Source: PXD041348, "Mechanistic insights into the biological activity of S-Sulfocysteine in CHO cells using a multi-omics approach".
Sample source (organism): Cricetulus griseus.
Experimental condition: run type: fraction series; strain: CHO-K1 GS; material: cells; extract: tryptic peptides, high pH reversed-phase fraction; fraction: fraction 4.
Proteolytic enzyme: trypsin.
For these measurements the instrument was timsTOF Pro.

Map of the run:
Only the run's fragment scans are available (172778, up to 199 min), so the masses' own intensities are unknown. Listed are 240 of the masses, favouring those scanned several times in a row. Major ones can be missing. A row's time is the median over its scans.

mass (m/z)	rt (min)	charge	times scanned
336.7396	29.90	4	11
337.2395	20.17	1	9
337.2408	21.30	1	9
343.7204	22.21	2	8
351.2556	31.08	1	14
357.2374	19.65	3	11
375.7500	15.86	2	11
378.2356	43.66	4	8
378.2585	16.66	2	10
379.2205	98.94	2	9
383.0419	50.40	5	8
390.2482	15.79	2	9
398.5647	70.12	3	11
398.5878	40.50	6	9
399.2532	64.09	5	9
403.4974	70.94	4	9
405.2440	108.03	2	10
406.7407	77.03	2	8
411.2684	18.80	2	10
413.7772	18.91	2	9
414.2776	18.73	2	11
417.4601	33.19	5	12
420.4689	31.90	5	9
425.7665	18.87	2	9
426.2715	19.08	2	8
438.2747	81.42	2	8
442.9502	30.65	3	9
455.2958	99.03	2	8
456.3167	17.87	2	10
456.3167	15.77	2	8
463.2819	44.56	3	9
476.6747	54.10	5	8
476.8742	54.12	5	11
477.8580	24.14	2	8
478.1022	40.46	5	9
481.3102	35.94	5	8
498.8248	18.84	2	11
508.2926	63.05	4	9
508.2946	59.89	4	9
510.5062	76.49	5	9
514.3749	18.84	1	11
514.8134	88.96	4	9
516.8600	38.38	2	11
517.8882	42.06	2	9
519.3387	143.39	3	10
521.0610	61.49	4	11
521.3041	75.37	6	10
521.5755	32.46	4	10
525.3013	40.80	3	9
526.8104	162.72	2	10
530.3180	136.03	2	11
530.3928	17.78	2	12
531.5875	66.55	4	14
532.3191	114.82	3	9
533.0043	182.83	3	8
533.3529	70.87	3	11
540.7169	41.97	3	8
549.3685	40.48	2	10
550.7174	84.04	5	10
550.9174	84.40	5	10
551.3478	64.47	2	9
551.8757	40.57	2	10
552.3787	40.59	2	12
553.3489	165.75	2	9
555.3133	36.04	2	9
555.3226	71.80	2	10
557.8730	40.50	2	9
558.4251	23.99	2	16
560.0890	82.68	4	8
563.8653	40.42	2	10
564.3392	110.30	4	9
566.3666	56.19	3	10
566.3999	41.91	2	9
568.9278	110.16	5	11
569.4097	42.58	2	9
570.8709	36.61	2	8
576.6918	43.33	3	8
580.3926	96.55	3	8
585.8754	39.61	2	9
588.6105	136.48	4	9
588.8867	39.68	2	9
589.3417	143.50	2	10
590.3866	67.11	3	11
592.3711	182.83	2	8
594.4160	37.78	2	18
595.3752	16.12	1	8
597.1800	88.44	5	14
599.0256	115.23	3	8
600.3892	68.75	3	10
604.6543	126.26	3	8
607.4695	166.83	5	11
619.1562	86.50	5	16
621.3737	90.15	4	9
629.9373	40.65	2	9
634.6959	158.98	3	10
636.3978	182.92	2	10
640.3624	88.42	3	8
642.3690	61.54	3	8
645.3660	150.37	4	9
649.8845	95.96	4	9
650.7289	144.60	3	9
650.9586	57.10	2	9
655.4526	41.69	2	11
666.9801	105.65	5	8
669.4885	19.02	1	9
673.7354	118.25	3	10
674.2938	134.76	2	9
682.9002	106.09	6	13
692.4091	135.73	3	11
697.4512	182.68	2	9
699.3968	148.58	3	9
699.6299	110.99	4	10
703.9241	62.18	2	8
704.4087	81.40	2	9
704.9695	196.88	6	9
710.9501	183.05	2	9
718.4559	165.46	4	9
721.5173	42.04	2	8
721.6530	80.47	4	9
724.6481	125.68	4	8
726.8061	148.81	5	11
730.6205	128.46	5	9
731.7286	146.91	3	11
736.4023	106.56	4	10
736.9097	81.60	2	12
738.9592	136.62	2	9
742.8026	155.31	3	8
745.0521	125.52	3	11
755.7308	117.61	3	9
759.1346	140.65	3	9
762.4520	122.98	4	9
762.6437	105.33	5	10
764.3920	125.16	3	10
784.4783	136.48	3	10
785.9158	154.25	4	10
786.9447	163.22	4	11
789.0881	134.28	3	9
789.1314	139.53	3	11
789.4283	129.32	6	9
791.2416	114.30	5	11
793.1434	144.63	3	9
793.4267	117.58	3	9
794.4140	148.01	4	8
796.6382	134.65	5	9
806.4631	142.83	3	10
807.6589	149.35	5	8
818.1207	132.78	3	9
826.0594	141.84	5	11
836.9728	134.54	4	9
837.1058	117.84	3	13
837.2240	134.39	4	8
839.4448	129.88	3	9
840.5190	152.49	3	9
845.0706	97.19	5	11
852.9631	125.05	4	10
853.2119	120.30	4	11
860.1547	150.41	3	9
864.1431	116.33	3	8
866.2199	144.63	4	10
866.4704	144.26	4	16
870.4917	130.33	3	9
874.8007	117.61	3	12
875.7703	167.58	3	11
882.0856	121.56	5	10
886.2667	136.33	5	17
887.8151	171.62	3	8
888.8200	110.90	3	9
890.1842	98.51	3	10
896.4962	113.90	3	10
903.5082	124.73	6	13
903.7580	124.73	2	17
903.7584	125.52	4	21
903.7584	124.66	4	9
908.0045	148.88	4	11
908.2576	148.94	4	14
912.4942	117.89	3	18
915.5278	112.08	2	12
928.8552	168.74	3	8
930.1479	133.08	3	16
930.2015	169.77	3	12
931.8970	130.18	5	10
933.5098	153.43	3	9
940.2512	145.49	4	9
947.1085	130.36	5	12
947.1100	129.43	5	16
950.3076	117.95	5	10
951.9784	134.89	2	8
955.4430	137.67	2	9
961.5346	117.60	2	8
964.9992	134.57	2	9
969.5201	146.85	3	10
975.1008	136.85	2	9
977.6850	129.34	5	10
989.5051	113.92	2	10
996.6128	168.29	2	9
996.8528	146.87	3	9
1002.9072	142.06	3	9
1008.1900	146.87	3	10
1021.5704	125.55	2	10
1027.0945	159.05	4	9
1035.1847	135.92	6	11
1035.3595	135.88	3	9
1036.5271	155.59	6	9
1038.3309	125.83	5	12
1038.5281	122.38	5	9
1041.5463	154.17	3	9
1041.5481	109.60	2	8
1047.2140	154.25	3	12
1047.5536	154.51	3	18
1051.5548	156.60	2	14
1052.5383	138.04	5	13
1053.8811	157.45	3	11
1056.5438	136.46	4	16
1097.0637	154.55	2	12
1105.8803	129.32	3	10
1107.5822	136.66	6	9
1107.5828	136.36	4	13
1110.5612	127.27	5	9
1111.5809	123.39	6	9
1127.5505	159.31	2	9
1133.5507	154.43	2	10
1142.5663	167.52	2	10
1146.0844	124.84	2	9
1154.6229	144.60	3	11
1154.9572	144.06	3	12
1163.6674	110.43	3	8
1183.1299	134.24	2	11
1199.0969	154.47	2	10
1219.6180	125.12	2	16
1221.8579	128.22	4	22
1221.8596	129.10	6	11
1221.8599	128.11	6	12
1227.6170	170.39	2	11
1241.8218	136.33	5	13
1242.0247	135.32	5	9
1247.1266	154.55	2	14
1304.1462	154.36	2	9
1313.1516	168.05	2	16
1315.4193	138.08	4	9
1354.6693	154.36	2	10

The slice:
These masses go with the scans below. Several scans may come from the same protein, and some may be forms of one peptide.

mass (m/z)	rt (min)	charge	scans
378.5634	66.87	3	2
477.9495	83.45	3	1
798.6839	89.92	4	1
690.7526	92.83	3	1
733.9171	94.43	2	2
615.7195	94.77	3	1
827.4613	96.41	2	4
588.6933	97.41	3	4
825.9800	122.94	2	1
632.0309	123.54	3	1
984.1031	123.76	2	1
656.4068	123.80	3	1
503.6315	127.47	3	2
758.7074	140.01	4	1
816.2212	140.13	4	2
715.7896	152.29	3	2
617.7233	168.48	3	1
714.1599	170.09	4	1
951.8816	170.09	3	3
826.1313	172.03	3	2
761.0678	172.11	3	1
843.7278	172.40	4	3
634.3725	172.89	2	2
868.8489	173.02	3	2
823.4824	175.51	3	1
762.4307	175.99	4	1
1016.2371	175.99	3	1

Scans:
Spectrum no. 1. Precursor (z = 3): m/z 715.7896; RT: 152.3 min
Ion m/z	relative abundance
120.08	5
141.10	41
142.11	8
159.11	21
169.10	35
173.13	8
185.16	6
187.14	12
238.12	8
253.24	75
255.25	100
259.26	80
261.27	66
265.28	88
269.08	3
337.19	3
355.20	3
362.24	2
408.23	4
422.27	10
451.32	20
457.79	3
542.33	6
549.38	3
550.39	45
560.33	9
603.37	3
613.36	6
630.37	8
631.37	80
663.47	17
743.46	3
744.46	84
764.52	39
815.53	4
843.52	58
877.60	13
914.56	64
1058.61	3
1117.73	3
Best hit: [TMTpro]-GPTALVAPASVITIVK[TMTpro] (99%)
From: Transcription factor MafF isoform X1 (Maff, A0A9J7K400)
Annotation:
141.10  int AP-CO
169.10  int AP
355.20  int PASV
362.24  b1
451.32  y1
542.33  b3-H2O
550.39  y2
560.33  b3
613.36  b4-H2O
631.37  b4
663.47  y3
744.46  b5
764.52  y4
815.53  a6
843.52  b6
877.60  y5
914.56  b7

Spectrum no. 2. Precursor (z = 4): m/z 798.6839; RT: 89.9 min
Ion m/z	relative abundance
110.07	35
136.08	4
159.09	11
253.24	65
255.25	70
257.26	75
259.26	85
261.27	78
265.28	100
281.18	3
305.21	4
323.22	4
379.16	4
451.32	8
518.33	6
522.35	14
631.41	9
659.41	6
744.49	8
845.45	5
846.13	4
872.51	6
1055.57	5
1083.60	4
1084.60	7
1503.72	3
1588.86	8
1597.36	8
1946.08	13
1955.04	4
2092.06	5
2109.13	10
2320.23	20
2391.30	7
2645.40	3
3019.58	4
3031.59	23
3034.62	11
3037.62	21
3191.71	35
Best hit: not identified

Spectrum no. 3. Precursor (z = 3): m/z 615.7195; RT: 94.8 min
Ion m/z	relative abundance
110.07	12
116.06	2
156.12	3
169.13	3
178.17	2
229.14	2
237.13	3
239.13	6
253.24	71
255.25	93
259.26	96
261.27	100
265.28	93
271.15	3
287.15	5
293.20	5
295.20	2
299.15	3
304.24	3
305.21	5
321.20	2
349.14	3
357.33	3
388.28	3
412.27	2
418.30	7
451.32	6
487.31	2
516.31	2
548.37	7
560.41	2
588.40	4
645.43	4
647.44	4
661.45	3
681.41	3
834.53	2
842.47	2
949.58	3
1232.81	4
Best hit: [TMTpro]-IITTTNLHPVK[TMTpro] (40%); something unlisted (60%)
From: Ankyrin repeat and MYND domain-containing protein 2 (Ankmy2, G3HXA1), if the peptide is right
Annotation:
110.07  immonium H
305.21  cleaved tag
418.30  b1
451.32  y1
647.44  y3
834.53  b5

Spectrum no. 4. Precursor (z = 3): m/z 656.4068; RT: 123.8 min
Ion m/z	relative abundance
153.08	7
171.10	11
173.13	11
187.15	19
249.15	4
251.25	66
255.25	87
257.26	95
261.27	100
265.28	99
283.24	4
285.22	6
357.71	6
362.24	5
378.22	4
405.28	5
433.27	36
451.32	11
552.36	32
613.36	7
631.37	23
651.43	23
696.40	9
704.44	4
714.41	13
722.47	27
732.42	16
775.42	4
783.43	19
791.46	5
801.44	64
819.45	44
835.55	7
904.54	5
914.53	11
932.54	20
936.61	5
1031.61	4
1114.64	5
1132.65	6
Best hit: [TMTpro]-GAPTTSLVTIAVTK[TMTpro] (99%)
From: Alpha-aminoadipic semialdehyde dehydrogenase (Aldh7a1, A0A8C2QGC7)
Annotation:
362.24  b1
405.28  a2
433.27  b2
451.32  y1
552.36  y2
613.36  b4-H2O
631.37  b4
651.43  y3
714.41  b5-H2O
722.47  y4
732.42  b5
791.46  a6
801.44  b6-H2O
819.45  b6
835.55  y5
904.54  a7
914.53  b7-H2O
932.54  b7
936.61  y6
1031.61  b8
1114.64  b9-H2O
1132.65  b9

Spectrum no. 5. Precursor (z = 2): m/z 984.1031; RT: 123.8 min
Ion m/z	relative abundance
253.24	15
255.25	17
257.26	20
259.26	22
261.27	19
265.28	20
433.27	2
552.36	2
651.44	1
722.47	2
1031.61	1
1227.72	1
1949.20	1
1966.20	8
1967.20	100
Same neutral mass as scan 4, at another charge and at about the same time. Shared peaks include scan 4's b2, b8, y2, y3 and y4.
Best hit: [TMTpro]-GAPTTSLVTIAVTK[TMTpro] (90%)
From: Alpha-aminoadipic semialdehyde dehydrogenase (Aldh7a1, A0A8C2QGC7)
Annotation:
433.27  b2
552.36  y2
651.44  y3
722.47  y4
1031.61  b8
1227.72  b10-H2O
1967.20  prec

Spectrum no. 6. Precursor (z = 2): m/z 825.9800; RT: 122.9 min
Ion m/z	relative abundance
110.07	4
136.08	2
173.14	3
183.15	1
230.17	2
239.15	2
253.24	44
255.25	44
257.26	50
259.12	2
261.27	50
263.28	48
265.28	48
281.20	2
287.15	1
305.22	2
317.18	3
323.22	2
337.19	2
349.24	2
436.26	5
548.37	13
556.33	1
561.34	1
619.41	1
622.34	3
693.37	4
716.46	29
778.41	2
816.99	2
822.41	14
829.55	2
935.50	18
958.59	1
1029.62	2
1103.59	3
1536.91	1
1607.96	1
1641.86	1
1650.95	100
Best hit: [TMTpro]-MWAEIPAPK[TMTpro] (99%)
From: Alpha-aminoadipic semialdehyde dehydrogenase (Aldh7a1, A0A8C2QGC7)
Annotation:
305.22  cleaved tag
436.26  b1
548.37  y2
619.41  y3
622.34  b2
693.37  b3
716.46  y4
816.99  prec-H2O^2
822.41  b4
829.55  y5
935.50  b5
958.59  y6
1029.62  y7
1103.59  b7
1650.95  prec

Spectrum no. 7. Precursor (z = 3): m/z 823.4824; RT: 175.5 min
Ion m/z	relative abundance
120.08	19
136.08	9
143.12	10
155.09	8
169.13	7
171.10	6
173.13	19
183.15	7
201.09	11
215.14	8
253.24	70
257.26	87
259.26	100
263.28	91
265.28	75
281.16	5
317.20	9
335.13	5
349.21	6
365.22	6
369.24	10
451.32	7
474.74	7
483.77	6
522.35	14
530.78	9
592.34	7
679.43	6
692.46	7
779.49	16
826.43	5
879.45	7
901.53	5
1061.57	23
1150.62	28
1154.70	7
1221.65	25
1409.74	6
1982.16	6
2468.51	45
Best hit: [TMTpro]-QDMSISLAALELLSGLAK[TMTpro] (90%)
From: Ral GTPase-activating protein subunit beta (Ralgapb, A0A9J7G5Q4)
Annotation:
451.32  y1
522.35  y2
692.46  y4
779.49  y5
879.45  b5
1061.57  b7-H2O
1150.62  b8
1221.65  b9

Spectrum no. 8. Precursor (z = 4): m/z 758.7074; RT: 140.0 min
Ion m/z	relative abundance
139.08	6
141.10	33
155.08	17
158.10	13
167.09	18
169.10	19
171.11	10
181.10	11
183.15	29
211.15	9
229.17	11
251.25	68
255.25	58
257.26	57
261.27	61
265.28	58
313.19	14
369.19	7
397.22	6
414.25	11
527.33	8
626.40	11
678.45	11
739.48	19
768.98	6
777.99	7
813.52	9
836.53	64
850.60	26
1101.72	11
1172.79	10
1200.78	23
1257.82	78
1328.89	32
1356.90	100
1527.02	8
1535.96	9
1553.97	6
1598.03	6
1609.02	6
Best hit: [TMTpro]-LK[TMTpro]PPGVGVPTAPAPSSMPLVLPAAR (99%)
From: Symplekin (Sympk, A0A9J7JRV5)
Annotation:
141.10  int AP-CO
158.10  y1-NH3
169.10  int AP
183.15  int PL-CO
211.15  int PL
397.22  y4-NH3
414.25  y4
527.33  y5
626.40  y6
739.48  y7
768.98  b10-H2O^2
777.99  b10^2
813.52  b11^2
836.53  y8
850.60  b2
1101.72  b5
1200.78  b6
1257.82  b7
1328.89  a8
1356.90  b8
1609.02  b11-NH3

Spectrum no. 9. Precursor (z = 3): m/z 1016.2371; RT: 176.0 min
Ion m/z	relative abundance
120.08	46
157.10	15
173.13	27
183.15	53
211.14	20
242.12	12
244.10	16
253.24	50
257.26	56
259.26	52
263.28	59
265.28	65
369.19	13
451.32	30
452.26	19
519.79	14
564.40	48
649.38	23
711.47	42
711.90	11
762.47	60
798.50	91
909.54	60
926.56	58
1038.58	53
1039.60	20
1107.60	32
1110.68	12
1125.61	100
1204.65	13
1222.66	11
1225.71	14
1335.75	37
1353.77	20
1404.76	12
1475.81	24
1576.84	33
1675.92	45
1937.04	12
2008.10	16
Best hit: [TMTpro]-TATALFESPLSATVQDALQSFLK[TMTpro] (99%)
From: Regulator of microtubule dynamics protein 3 (Rmdn3, A0A8C2MC83)
Annotation:
120.08  immonium F
183.15  int PL-CO
211.14  int PL
451.32  y1
564.40  y2
649.38  b4
711.47  y3
762.47  b5
798.50  y4
909.54  b6
926.56  y5
1038.58  b7
1107.60  b8-H2O
1110.68  y7
1125.61  b8
1204.65  b9-H2O
1222.66  b9
1225.71  y8
1335.75  b10
1353.77  y9
1404.76  b11-H2O
1475.81  b12-H2O
1576.84  b13-H2O
1675.92  b14-H2O
1937.04  b16

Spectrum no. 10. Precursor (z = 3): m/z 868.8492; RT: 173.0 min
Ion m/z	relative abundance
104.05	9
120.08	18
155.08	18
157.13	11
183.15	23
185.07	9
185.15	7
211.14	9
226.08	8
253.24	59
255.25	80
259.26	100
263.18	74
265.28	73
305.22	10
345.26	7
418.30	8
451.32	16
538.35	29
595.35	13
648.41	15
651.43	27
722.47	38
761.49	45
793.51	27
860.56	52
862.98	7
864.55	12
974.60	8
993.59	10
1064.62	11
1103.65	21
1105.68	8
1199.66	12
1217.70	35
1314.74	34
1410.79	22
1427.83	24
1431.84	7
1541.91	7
Best hit: [TMTpro]-IVMLVNENPLLAEAAALSK[TMTpro] (99%)
From: Ankyrin repeat and MYND domain-containing protein 2 (Ankmy2, G3HXA1)
Annotation:
104.05  immonium M
183.15  int PL-CO
211.14  int PL
418.30  b1
451.32  y1
538.35  y2
648.41  b3
651.43  y3
722.47  y4
761.49  b4
793.51  y5
860.56  b5
864.55  y6
974.60  b6
993.59  y7
1064.62  y8
1103.65  b7
1199.66  b8-H2O
1217.70  b8
1314.74  b9
1410.79  b10-NH3
1427.83  b10

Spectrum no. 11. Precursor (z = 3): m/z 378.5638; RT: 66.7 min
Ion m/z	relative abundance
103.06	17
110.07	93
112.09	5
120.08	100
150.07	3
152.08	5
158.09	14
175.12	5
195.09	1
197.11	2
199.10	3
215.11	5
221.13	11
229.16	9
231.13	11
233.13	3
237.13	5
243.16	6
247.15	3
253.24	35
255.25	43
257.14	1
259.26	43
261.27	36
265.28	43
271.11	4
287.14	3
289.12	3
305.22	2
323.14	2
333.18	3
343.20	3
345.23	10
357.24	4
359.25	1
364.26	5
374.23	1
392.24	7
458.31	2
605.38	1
Best hit: [TMTpro]-SHFLLGR (55%); something unlisted (45%)
From: Regulator of microtubule dynamics protein 3 (Rmdn3, A0A8C2MC83), if the peptide is right
Annotation:
110.07  immonium H
112.09  immonium R-NH3
120.08  immonium F
158.09  y1-NH3
175.12  y1
215.11  y2-NH3
345.23  y3
364.26  a1
392.24  b1
458.31  y4
605.38  y5

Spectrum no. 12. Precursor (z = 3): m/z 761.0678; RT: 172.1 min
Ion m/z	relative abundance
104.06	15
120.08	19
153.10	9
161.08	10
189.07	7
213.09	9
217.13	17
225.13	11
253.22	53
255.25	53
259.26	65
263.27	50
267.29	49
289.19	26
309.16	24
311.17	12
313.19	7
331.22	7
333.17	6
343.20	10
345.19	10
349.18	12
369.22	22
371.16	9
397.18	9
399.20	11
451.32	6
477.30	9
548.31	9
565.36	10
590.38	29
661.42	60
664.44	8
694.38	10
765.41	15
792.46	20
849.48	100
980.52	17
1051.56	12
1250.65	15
Best hit: [TMTpro]-TAIAMGMAQALGPDTPFTAI (90%)
From: RuvB-like helicase (I79_016646, G3HZY1)
Annotation:
104.06  immonium M
120.08  immonium F
313.19  int QAL
477.30  b2
548.31  y5
590.38  b3
661.42  b4
792.46  b5
849.48  b6
980.52  b7
1051.56  b8
1250.65  b10

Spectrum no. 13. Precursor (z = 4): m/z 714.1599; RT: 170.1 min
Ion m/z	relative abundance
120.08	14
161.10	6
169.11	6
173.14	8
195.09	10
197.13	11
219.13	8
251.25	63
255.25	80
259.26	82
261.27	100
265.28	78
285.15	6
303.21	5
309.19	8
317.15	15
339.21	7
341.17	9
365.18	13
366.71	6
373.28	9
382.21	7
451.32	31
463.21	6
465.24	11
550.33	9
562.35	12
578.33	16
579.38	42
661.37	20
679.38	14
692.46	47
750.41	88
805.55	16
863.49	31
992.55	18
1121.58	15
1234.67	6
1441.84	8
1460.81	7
Best hit: [TMTpro]-C[Carbamidomethyl]LTALEELGTLQVTSQILQK[TMTpro] (99%)
From: Hepatoma-derived growth factor-related protein 2 (Hdgfl2, A0A8C2LZQ2)
Annotation:
451.32  y1
465.24  b1
550.33  a2
562.35  y2-NH3
578.33  b2
579.38  y2
661.37  b3-H2O
679.38  b3
692.46  y3
750.41  b4
805.55  y4
863.49  b5
992.55  b6
1121.58  b7
1234.67  b8

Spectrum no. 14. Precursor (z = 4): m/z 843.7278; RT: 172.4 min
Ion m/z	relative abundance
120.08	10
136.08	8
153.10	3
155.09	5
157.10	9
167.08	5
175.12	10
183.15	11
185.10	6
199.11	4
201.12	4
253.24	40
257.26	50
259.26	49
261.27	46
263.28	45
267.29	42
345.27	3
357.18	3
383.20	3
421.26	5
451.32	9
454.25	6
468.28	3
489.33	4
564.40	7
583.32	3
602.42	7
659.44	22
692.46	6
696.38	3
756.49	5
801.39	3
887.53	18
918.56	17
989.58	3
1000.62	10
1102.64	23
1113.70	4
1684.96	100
Best hit: [TMTpro]-AILGPMLLDQPLDGVTMSLPSPEQLK[TMTpro] (90%)
From: Phosphoinositide phospholipase C (Plcd1, G3GVA5)
Annotation:
451.32  y1
489.33  b2
564.40  y2
602.42  b3
659.44  b4
692.46  y3
756.49  b5
887.53  b6
918.56  y5
1000.62  b7
1102.64  y7
1113.70  b8

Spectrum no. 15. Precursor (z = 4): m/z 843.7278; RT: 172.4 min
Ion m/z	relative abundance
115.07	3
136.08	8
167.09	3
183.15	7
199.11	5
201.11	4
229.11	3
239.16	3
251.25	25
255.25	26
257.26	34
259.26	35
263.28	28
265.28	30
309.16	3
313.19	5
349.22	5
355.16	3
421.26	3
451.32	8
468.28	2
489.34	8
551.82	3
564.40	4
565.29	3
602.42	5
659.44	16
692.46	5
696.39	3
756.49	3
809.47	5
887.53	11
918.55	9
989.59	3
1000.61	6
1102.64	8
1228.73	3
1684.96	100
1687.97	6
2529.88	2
The same precursor as scan 14 and at about the same time. Recurring here: scan 14's b5, b6, b7, y1, y2, y3, y5 and y7.
Best hit: [TMTpro]-AILGPMLLDQPLDGVTMSLPSPEQLK[TMTpro] (90%)
From: Phosphoinositide phospholipase C (Plcd1, G3GVA5)
Annotation:
355.16  int PEQ
451.32  y1
489.34  b2
551.82  y7^2
564.40  y2
602.42  b3
659.44  b4
692.46  y3
756.49  b5
887.53  b6
918.55  y5
1000.61  b7
1102.64  y7
1228.73  b9

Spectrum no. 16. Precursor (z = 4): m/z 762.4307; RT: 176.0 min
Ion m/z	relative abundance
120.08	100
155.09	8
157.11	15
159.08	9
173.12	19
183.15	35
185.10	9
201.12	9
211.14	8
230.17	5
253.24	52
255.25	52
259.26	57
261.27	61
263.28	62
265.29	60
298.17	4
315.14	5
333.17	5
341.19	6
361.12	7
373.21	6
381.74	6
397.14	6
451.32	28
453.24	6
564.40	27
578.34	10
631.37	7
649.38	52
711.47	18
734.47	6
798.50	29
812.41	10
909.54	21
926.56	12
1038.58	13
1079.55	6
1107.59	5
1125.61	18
The same neutral mass as scan 9, at another charge and at about the same time. Shared peaks include scan 9's b6, b7, b8, y1, y2, y3, y4 and y5.
Best hit: [TMTpro]-TATALFESPLSATVQDALQSFLK[TMTpro] (90%)
From: Regulator of microtubule dynamics protein 3 (Rmdn3, A0A8C2MC83)
Annotation:
120.08  immonium F
373.21  int LSAT
451.32  y1
564.40  y2
578.34  b3
631.37  b4-H2O
649.38  b4
711.47  y3
798.50  y4
909.54  b6
926.56  y5
1038.58  b7
1107.59  b8-H2O
1125.61  b8

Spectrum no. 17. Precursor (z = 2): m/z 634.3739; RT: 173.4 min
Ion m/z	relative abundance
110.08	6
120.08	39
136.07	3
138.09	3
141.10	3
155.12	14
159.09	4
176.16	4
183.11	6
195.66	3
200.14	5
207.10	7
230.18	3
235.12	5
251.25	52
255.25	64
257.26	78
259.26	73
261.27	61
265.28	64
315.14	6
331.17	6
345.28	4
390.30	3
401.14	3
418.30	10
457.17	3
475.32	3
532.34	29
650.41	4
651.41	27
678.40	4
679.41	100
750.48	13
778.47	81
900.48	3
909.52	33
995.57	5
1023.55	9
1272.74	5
Best hit: [TMTpro]-LGGFVMNIL (99%)
From: Symplekin (Sympk, A0A9J7JRV5)
Annotation:
120.08  immonium F
390.30  a1
418.30  b1
475.32  b2
532.34  b3
651.41  a4
679.41  b4
750.48  a5
778.47  b5
909.52  b6
995.57  a7
1023.55  b7

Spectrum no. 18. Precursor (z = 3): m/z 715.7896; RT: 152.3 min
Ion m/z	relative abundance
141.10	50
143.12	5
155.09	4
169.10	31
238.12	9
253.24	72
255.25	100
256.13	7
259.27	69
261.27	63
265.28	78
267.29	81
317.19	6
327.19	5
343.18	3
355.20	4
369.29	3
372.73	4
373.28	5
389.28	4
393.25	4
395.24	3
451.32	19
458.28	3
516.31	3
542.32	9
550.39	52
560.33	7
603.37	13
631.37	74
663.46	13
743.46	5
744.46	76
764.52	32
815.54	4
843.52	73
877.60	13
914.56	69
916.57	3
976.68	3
The same precursor as scan 1 and at about the same time. The peaks in common include scan 1's b5, b6, b7, y1, y2, y3, y4 and y5.
Best hit: [TMTpro]-GPTALVAPASVITIVK[TMTpro] (99%)
From: Transcription factor MafF isoform X1 (Maff, A0A9J7K400)
Annotation:
141.10  int AP-CO
169.10  int AP
238.12  int PAS-H2O
256.13  int PAS
451.32  y1
542.32  b3-H2O
550.39  y2
560.33  b3
631.37  b4
663.46  y3
744.46  b5
764.52  y4
843.52  b6
877.60  y5
914.56  b7

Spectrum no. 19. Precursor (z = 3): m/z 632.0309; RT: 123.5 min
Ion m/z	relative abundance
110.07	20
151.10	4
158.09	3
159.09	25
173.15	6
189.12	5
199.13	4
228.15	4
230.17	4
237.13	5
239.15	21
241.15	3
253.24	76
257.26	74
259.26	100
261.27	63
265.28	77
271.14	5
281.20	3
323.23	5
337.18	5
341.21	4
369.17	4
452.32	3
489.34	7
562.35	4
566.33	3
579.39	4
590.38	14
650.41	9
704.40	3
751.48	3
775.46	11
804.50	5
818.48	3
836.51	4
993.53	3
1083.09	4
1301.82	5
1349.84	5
Best hit: [TMTpro]-ALTQGPWWAQK[TMTpro] (80%); something unlisted (20%)
From: Phosphoinositide phospholipase C (Plcd1, G3GVA5), if the peptide is right
Annotation:
159.09  immonium W
489.34  b2
562.35  y2-NH3
579.39  y2
590.38  b3
650.41  y3
775.46  b5
818.48  y4-H2O
836.51  y4

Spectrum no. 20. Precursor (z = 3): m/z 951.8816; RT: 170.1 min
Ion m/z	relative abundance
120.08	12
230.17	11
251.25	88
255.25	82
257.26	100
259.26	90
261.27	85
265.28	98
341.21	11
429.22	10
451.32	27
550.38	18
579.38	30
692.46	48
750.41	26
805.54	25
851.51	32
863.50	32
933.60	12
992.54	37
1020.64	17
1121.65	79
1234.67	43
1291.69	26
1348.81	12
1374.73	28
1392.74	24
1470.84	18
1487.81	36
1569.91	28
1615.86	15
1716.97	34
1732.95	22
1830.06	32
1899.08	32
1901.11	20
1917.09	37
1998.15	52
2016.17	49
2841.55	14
Same neutral mass as scan 13, in a different charge state and at about the same time. The peaks in common include that scan's b4, b5, b6, b8, y1, y2, y3 and y4.
Best hit: [TMTpro]-C[Carbamidomethyl]LTALEELGTLQVTSQILQK[TMTpro] (99%)
From: Hepatoma-derived growth factor-related protein 2 (Hdgfl2, A0A8C2LZQ2)
Annotation:
451.32  y1
579.38  y2
692.46  y3
750.41  b4
805.54  y4
863.50  b5
933.60  y5
992.54  b6
1020.64  y6
1234.67  b8
1291.69  b9
1348.81  y9
1374.73  b10-H2O
1392.74  b10
1487.81  b11-H2O
1615.86  b12-H2O
1732.95  b13

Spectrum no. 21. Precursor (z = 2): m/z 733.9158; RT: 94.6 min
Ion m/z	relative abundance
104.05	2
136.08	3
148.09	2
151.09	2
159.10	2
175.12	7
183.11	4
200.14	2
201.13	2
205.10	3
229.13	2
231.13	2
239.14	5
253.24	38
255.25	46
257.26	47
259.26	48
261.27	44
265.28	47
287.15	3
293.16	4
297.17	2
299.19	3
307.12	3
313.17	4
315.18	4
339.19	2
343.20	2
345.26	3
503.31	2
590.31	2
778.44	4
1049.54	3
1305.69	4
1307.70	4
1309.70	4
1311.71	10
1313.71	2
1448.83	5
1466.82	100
Best hit: [TMTpro]-LTMQVSSLQR (90%)
From: Protein DEK (A0A8C2LGP8)
Annotation:
104.05  immonium M
175.12  y1
287.15  y5-NH3^2
778.44  b4
1049.54  y9

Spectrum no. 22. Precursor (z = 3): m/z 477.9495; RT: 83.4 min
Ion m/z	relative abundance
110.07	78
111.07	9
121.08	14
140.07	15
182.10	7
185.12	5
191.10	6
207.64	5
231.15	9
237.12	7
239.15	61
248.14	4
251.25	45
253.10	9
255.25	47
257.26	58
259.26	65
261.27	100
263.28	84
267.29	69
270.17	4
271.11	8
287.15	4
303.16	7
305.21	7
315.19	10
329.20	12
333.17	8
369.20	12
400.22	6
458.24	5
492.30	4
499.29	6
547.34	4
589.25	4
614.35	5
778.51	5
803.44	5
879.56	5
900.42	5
Best hit: [TMTpro]-HGLQTVGIFR (60%); something unlisted (40%)
From: Rho GTPase activating protein 6 (Arhgap6, A0A8C2MLC8), if the peptide is right
Annotation:
110.07  immonium H
111.07  immonium H isotope
305.21  cleaved tag
492.30  y4
499.29  b2
803.44  y7-NH3

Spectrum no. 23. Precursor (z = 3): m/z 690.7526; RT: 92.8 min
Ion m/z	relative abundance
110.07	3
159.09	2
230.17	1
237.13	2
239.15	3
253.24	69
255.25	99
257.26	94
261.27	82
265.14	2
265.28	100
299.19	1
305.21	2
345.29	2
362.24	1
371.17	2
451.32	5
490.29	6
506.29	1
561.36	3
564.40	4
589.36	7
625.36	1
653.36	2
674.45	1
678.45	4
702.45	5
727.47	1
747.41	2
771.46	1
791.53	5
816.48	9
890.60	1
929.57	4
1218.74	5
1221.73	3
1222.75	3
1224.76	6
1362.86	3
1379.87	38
Best hit: unassigned

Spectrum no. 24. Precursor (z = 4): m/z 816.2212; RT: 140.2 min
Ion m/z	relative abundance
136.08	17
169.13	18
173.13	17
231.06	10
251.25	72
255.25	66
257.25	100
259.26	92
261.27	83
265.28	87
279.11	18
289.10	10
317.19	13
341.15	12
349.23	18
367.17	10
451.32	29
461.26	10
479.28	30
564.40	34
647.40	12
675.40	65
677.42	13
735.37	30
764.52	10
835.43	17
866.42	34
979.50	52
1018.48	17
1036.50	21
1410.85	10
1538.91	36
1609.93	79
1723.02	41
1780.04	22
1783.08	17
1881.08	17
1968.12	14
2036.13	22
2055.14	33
Best hit: [TMTpro]-EVANAVVRPLGQALGTSSVAGSESLLK[TMTpro] (85%); something unlisted (15%)
From: Ral GTPase-activating protein subunit beta (Ralgapb, A0A9J7G5Q4)
Annotation:
451.32  y1
564.40  y2
677.42  b10^2
764.52  y4
1410.85  b11
1538.91  b12
1609.93  b13
1723.02  b14
1780.04  b15
1881.08  b16
1968.12  b17
2055.14  b18
Likely co-fragmented peptide: [TMTpro]-SSPVC[Carbamidomethyl]GSGMTSLLMNSVYPR (3+, m/z 816.41): b2 479.28, b4 675.40, b5 835.43, y7 866.42, y8 979.50, b8 1036.50

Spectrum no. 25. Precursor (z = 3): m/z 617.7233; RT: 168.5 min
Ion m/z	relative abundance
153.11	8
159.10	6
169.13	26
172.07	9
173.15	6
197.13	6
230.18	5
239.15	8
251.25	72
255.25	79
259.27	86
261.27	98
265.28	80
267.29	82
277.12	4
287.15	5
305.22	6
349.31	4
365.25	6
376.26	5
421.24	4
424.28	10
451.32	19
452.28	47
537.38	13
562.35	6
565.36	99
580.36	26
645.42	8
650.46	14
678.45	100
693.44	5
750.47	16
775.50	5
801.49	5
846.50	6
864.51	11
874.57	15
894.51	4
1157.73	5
Best hit: [TMTpro]-FLIPVLNGLEK[TMTpro] (99%)
From: Symplekin (Sympk, A0A9J7JRV5)
Annotation:
424.28  a1
451.32  y1
452.28  b1
537.38  a2
562.35  y2-H2O
565.36  b2
580.36  y2
650.46  a3
678.45  b3
693.44  y3
750.47  y4
775.50  b4
846.50  y5-H2O
864.51  y5
874.57  b5

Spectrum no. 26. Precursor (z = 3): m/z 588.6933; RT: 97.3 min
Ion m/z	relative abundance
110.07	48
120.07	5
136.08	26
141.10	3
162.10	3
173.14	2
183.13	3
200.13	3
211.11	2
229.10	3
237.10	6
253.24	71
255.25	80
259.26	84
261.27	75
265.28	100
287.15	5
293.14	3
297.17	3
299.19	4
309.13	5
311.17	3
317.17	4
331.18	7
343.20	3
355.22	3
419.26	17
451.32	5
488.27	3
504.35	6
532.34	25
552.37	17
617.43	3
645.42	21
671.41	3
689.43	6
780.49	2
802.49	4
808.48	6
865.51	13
Best hit: [TMTpro]-NILYGPLHTK[TMTpro] (99%)
From: Alpha-aminoadipic semialdehyde dehydrogenase (Aldh7a1, A0A8C2QGC7)
Annotation:
110.07  immonium H
136.08  immonium Y
419.26  b1
451.32  y1
504.35  a2
532.34  b2
552.37  y2
617.43  a3
645.42  b3
671.41  y3-H2O
689.43  y3
780.49  a4
808.48  b4
865.51  b5

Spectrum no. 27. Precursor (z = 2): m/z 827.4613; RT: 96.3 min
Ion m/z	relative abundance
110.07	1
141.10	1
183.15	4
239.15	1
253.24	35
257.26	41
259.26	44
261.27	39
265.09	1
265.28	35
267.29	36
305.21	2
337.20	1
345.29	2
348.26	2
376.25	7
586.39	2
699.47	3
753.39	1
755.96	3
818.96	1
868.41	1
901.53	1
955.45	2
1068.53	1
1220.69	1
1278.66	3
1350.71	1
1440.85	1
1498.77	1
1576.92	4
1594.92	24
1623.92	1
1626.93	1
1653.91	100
Best hit: not identified

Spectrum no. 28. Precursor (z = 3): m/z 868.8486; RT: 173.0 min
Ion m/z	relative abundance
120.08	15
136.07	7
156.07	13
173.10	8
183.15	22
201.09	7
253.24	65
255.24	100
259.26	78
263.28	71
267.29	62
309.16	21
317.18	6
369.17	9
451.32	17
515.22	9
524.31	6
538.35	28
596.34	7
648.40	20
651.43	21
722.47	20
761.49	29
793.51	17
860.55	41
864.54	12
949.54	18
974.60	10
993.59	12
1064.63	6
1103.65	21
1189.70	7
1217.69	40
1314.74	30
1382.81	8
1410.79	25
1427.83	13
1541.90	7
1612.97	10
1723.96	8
The same precursor as scan 10 and at about the same time. Recurring here: scan 10's y1, y2, y3, y4, y5, y6, y7 and y8.
Best hit: [TMTpro]-IVMLVNENPLLAEAAALSK[TMTpro] (99%)
From: Ankyrin repeat and MYND domain-containing protein 2 (Ankmy2, G3HXA1)
Annotation:
451.32  y1
524.31  y8-NH3^2
538.35  y2
648.40  b3
651.43  y3
722.47  y4
761.49  b4
793.51  y5
860.55  b5
864.54  y6
974.60  b6
993.59  y7
1064.63  y8
1103.65  b7
1217.69  b8
1314.74  b9
1410.79  b10-NH3
1427.83  b10
1723.96  b13-NH3

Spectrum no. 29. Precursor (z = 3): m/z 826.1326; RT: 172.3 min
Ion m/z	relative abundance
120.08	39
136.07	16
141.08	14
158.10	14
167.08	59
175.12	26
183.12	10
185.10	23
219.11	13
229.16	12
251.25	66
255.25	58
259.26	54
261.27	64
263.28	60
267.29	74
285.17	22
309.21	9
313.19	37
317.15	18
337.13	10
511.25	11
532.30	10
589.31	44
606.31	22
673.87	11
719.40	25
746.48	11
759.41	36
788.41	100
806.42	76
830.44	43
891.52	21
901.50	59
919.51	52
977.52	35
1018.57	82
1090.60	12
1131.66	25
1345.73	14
Best hit: [TMTpro]-DADLSLVLPSALFAAVGTAGQR (99%)
From: Alpha-aminoadipic semialdehyde dehydrogenase (Aldh7a1, A0A8C2QGC7)
Annotation:
120.08  immonium F
175.12  y1
589.31  y6
606.31  b3
719.40  b4
759.41  y8
788.41  b5-H2O
806.42  b5
830.44  y9
891.52  a6
901.50  b6-H2O
919.51  b6
977.52  y10
1018.57  b7
1090.60  y11
1131.66  b8
1345.73  y14

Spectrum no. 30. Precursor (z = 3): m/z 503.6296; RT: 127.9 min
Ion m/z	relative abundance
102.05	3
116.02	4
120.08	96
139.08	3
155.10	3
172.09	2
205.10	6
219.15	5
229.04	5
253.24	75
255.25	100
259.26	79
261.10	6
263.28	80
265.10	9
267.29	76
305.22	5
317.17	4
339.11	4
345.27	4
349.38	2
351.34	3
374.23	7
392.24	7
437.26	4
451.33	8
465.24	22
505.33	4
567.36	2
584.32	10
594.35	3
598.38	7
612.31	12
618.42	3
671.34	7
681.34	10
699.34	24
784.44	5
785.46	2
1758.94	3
Best hit: [TMTpro]-C[Carbamidomethyl]FSIVFK[TMTpro] (95%)
From: Phosphoinositide phospholipase C (Plcd1, G3GVA5)
Annotation:
120.08  immonium F
437.26  a1
451.33  y1
465.24  b1
584.32  a2
598.38  y2
612.31  b2
671.34  a3
681.34  b3-H2O
699.34  b3

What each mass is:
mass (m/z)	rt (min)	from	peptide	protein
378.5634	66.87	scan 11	[TMTpro]-SHFLLGR (uncertain)	Rmdn3, if the peptide is right
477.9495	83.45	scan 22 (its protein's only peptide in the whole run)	[TMTpro]-HGLQTVGIFR (uncertain)	Arhgap6, if the peptide is right (rests on one peptide)
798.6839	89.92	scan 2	not assigned	-
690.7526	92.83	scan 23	not assigned	-
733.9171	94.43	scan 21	[TMTpro]-LTMQVSSLQR	Protein DEK (A0A8C2LGP8)
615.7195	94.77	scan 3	[TMTpro]-IITTTNLHPVK[TMTpro] (only a guess)	Ankmy2, if the peptide is right
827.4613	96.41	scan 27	not assigned	-
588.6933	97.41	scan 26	[TMTpro]-NILYGPLHTK[TMTpro]	Aldh7a1
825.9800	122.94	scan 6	[TMTpro]-MWAEIPAPK[TMTpro]	Aldh7a1
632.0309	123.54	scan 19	[TMTpro]-ALTQGPWWAQK[TMTpro] (uncertain)	Plcd1, if the peptide is right
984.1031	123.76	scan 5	[TMTpro]-GAPTTSLVTIAVTK[TMTpro]	Aldh7a1
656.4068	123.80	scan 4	[TMTpro]-GAPTTSLVTIAVTK[TMTpro]	Aldh7a1
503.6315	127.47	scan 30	[TMTpro]-C[Carbamidomethyl]FSIVFK[TMTpro]	Plcd1
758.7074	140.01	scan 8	[TMTpro]-LK[TMTpro]PPGVGVPTAPAPSSMPLVLPAAR	Sympk
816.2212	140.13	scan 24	[TMTpro]-EVANAVVRPLGQALGTSSVAGSESLLK[TMTpro]	Ralgapb
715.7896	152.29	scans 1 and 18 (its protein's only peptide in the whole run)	[TMTpro]-GPTALVAPASVITIVK[TMTpro]	Maff (rests on one peptide)
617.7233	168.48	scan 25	[TMTpro]-FLIPVLNGLEK[TMTpro]	Sympk
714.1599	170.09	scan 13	[TMTpro]-C[Carbamidomethyl]LTALEELGTLQVTSQILQK[TMTpro]	Hdgfl2
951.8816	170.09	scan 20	[TMTpro]-C[Carbamidomethyl]LTALEELGTLQVTSQILQK[TMTpro]	Hdgfl2
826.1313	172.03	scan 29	[TMTpro]-DADLSLVLPSALFAAVGTAGQR	Aldh7a1
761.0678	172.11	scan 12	[TMTpro]-TAIAMGMAQALGPDTPFTAI	RuvB-like helicase (G3HZY1)
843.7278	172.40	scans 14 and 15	[TMTpro]-AILGPMLLDQPLDGVTMSLPSPEQLK[TMTpro]	Plcd1
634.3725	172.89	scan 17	[TMTpro]-LGGFVMNIL	Sympk
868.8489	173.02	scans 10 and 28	[TMTpro]-IVMLVNENPLLAEAAALSK[TMTpro]	Ankmy2
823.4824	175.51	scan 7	[TMTpro]-QDMSISLAALELLSGLAK[TMTpro]	Ralgapb
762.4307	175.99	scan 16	[TMTpro]-TATALFESPLSATVQDALQSFLK[TMTpro]	Rmdn3
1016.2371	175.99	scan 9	[TMTpro]-TATALFESPLSATVQDALQSFLK[TMTpro]	Rmdn3

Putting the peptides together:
- Scans 4, 5, 6, 26 and 29: 4 peptides of Alpha-aminoadipic semialdehyde dehydrogenase (Aldh7a1, A0A8C2QGC7). These scans cover residues 101-109, 219-232, 308-329 and 366-375 of its 539 residues.
- Scans 7 and 24: 2 peptides of Ral GTPase-activating protein subunit beta (Ralgapb, A0A9J7G5Q4). These scans cover residues 32-58 and 784-801 of its 1503 residues.
- Scans 8, 17 and 25: 3 peptides of Symplekin (Sympk, A0A9J7JRV5). These scans cover residues 902-912, 1024-1032 and 1175-1199 of its 1295 residues.
- Scans 14, 15 and 30: 2 peptides of Phosphoinositide phospholipase C (Plcd1, G3GVA5). These scans cover residues 122-128 and 433-458 of its 782 residues. Scan 19 may belong here too.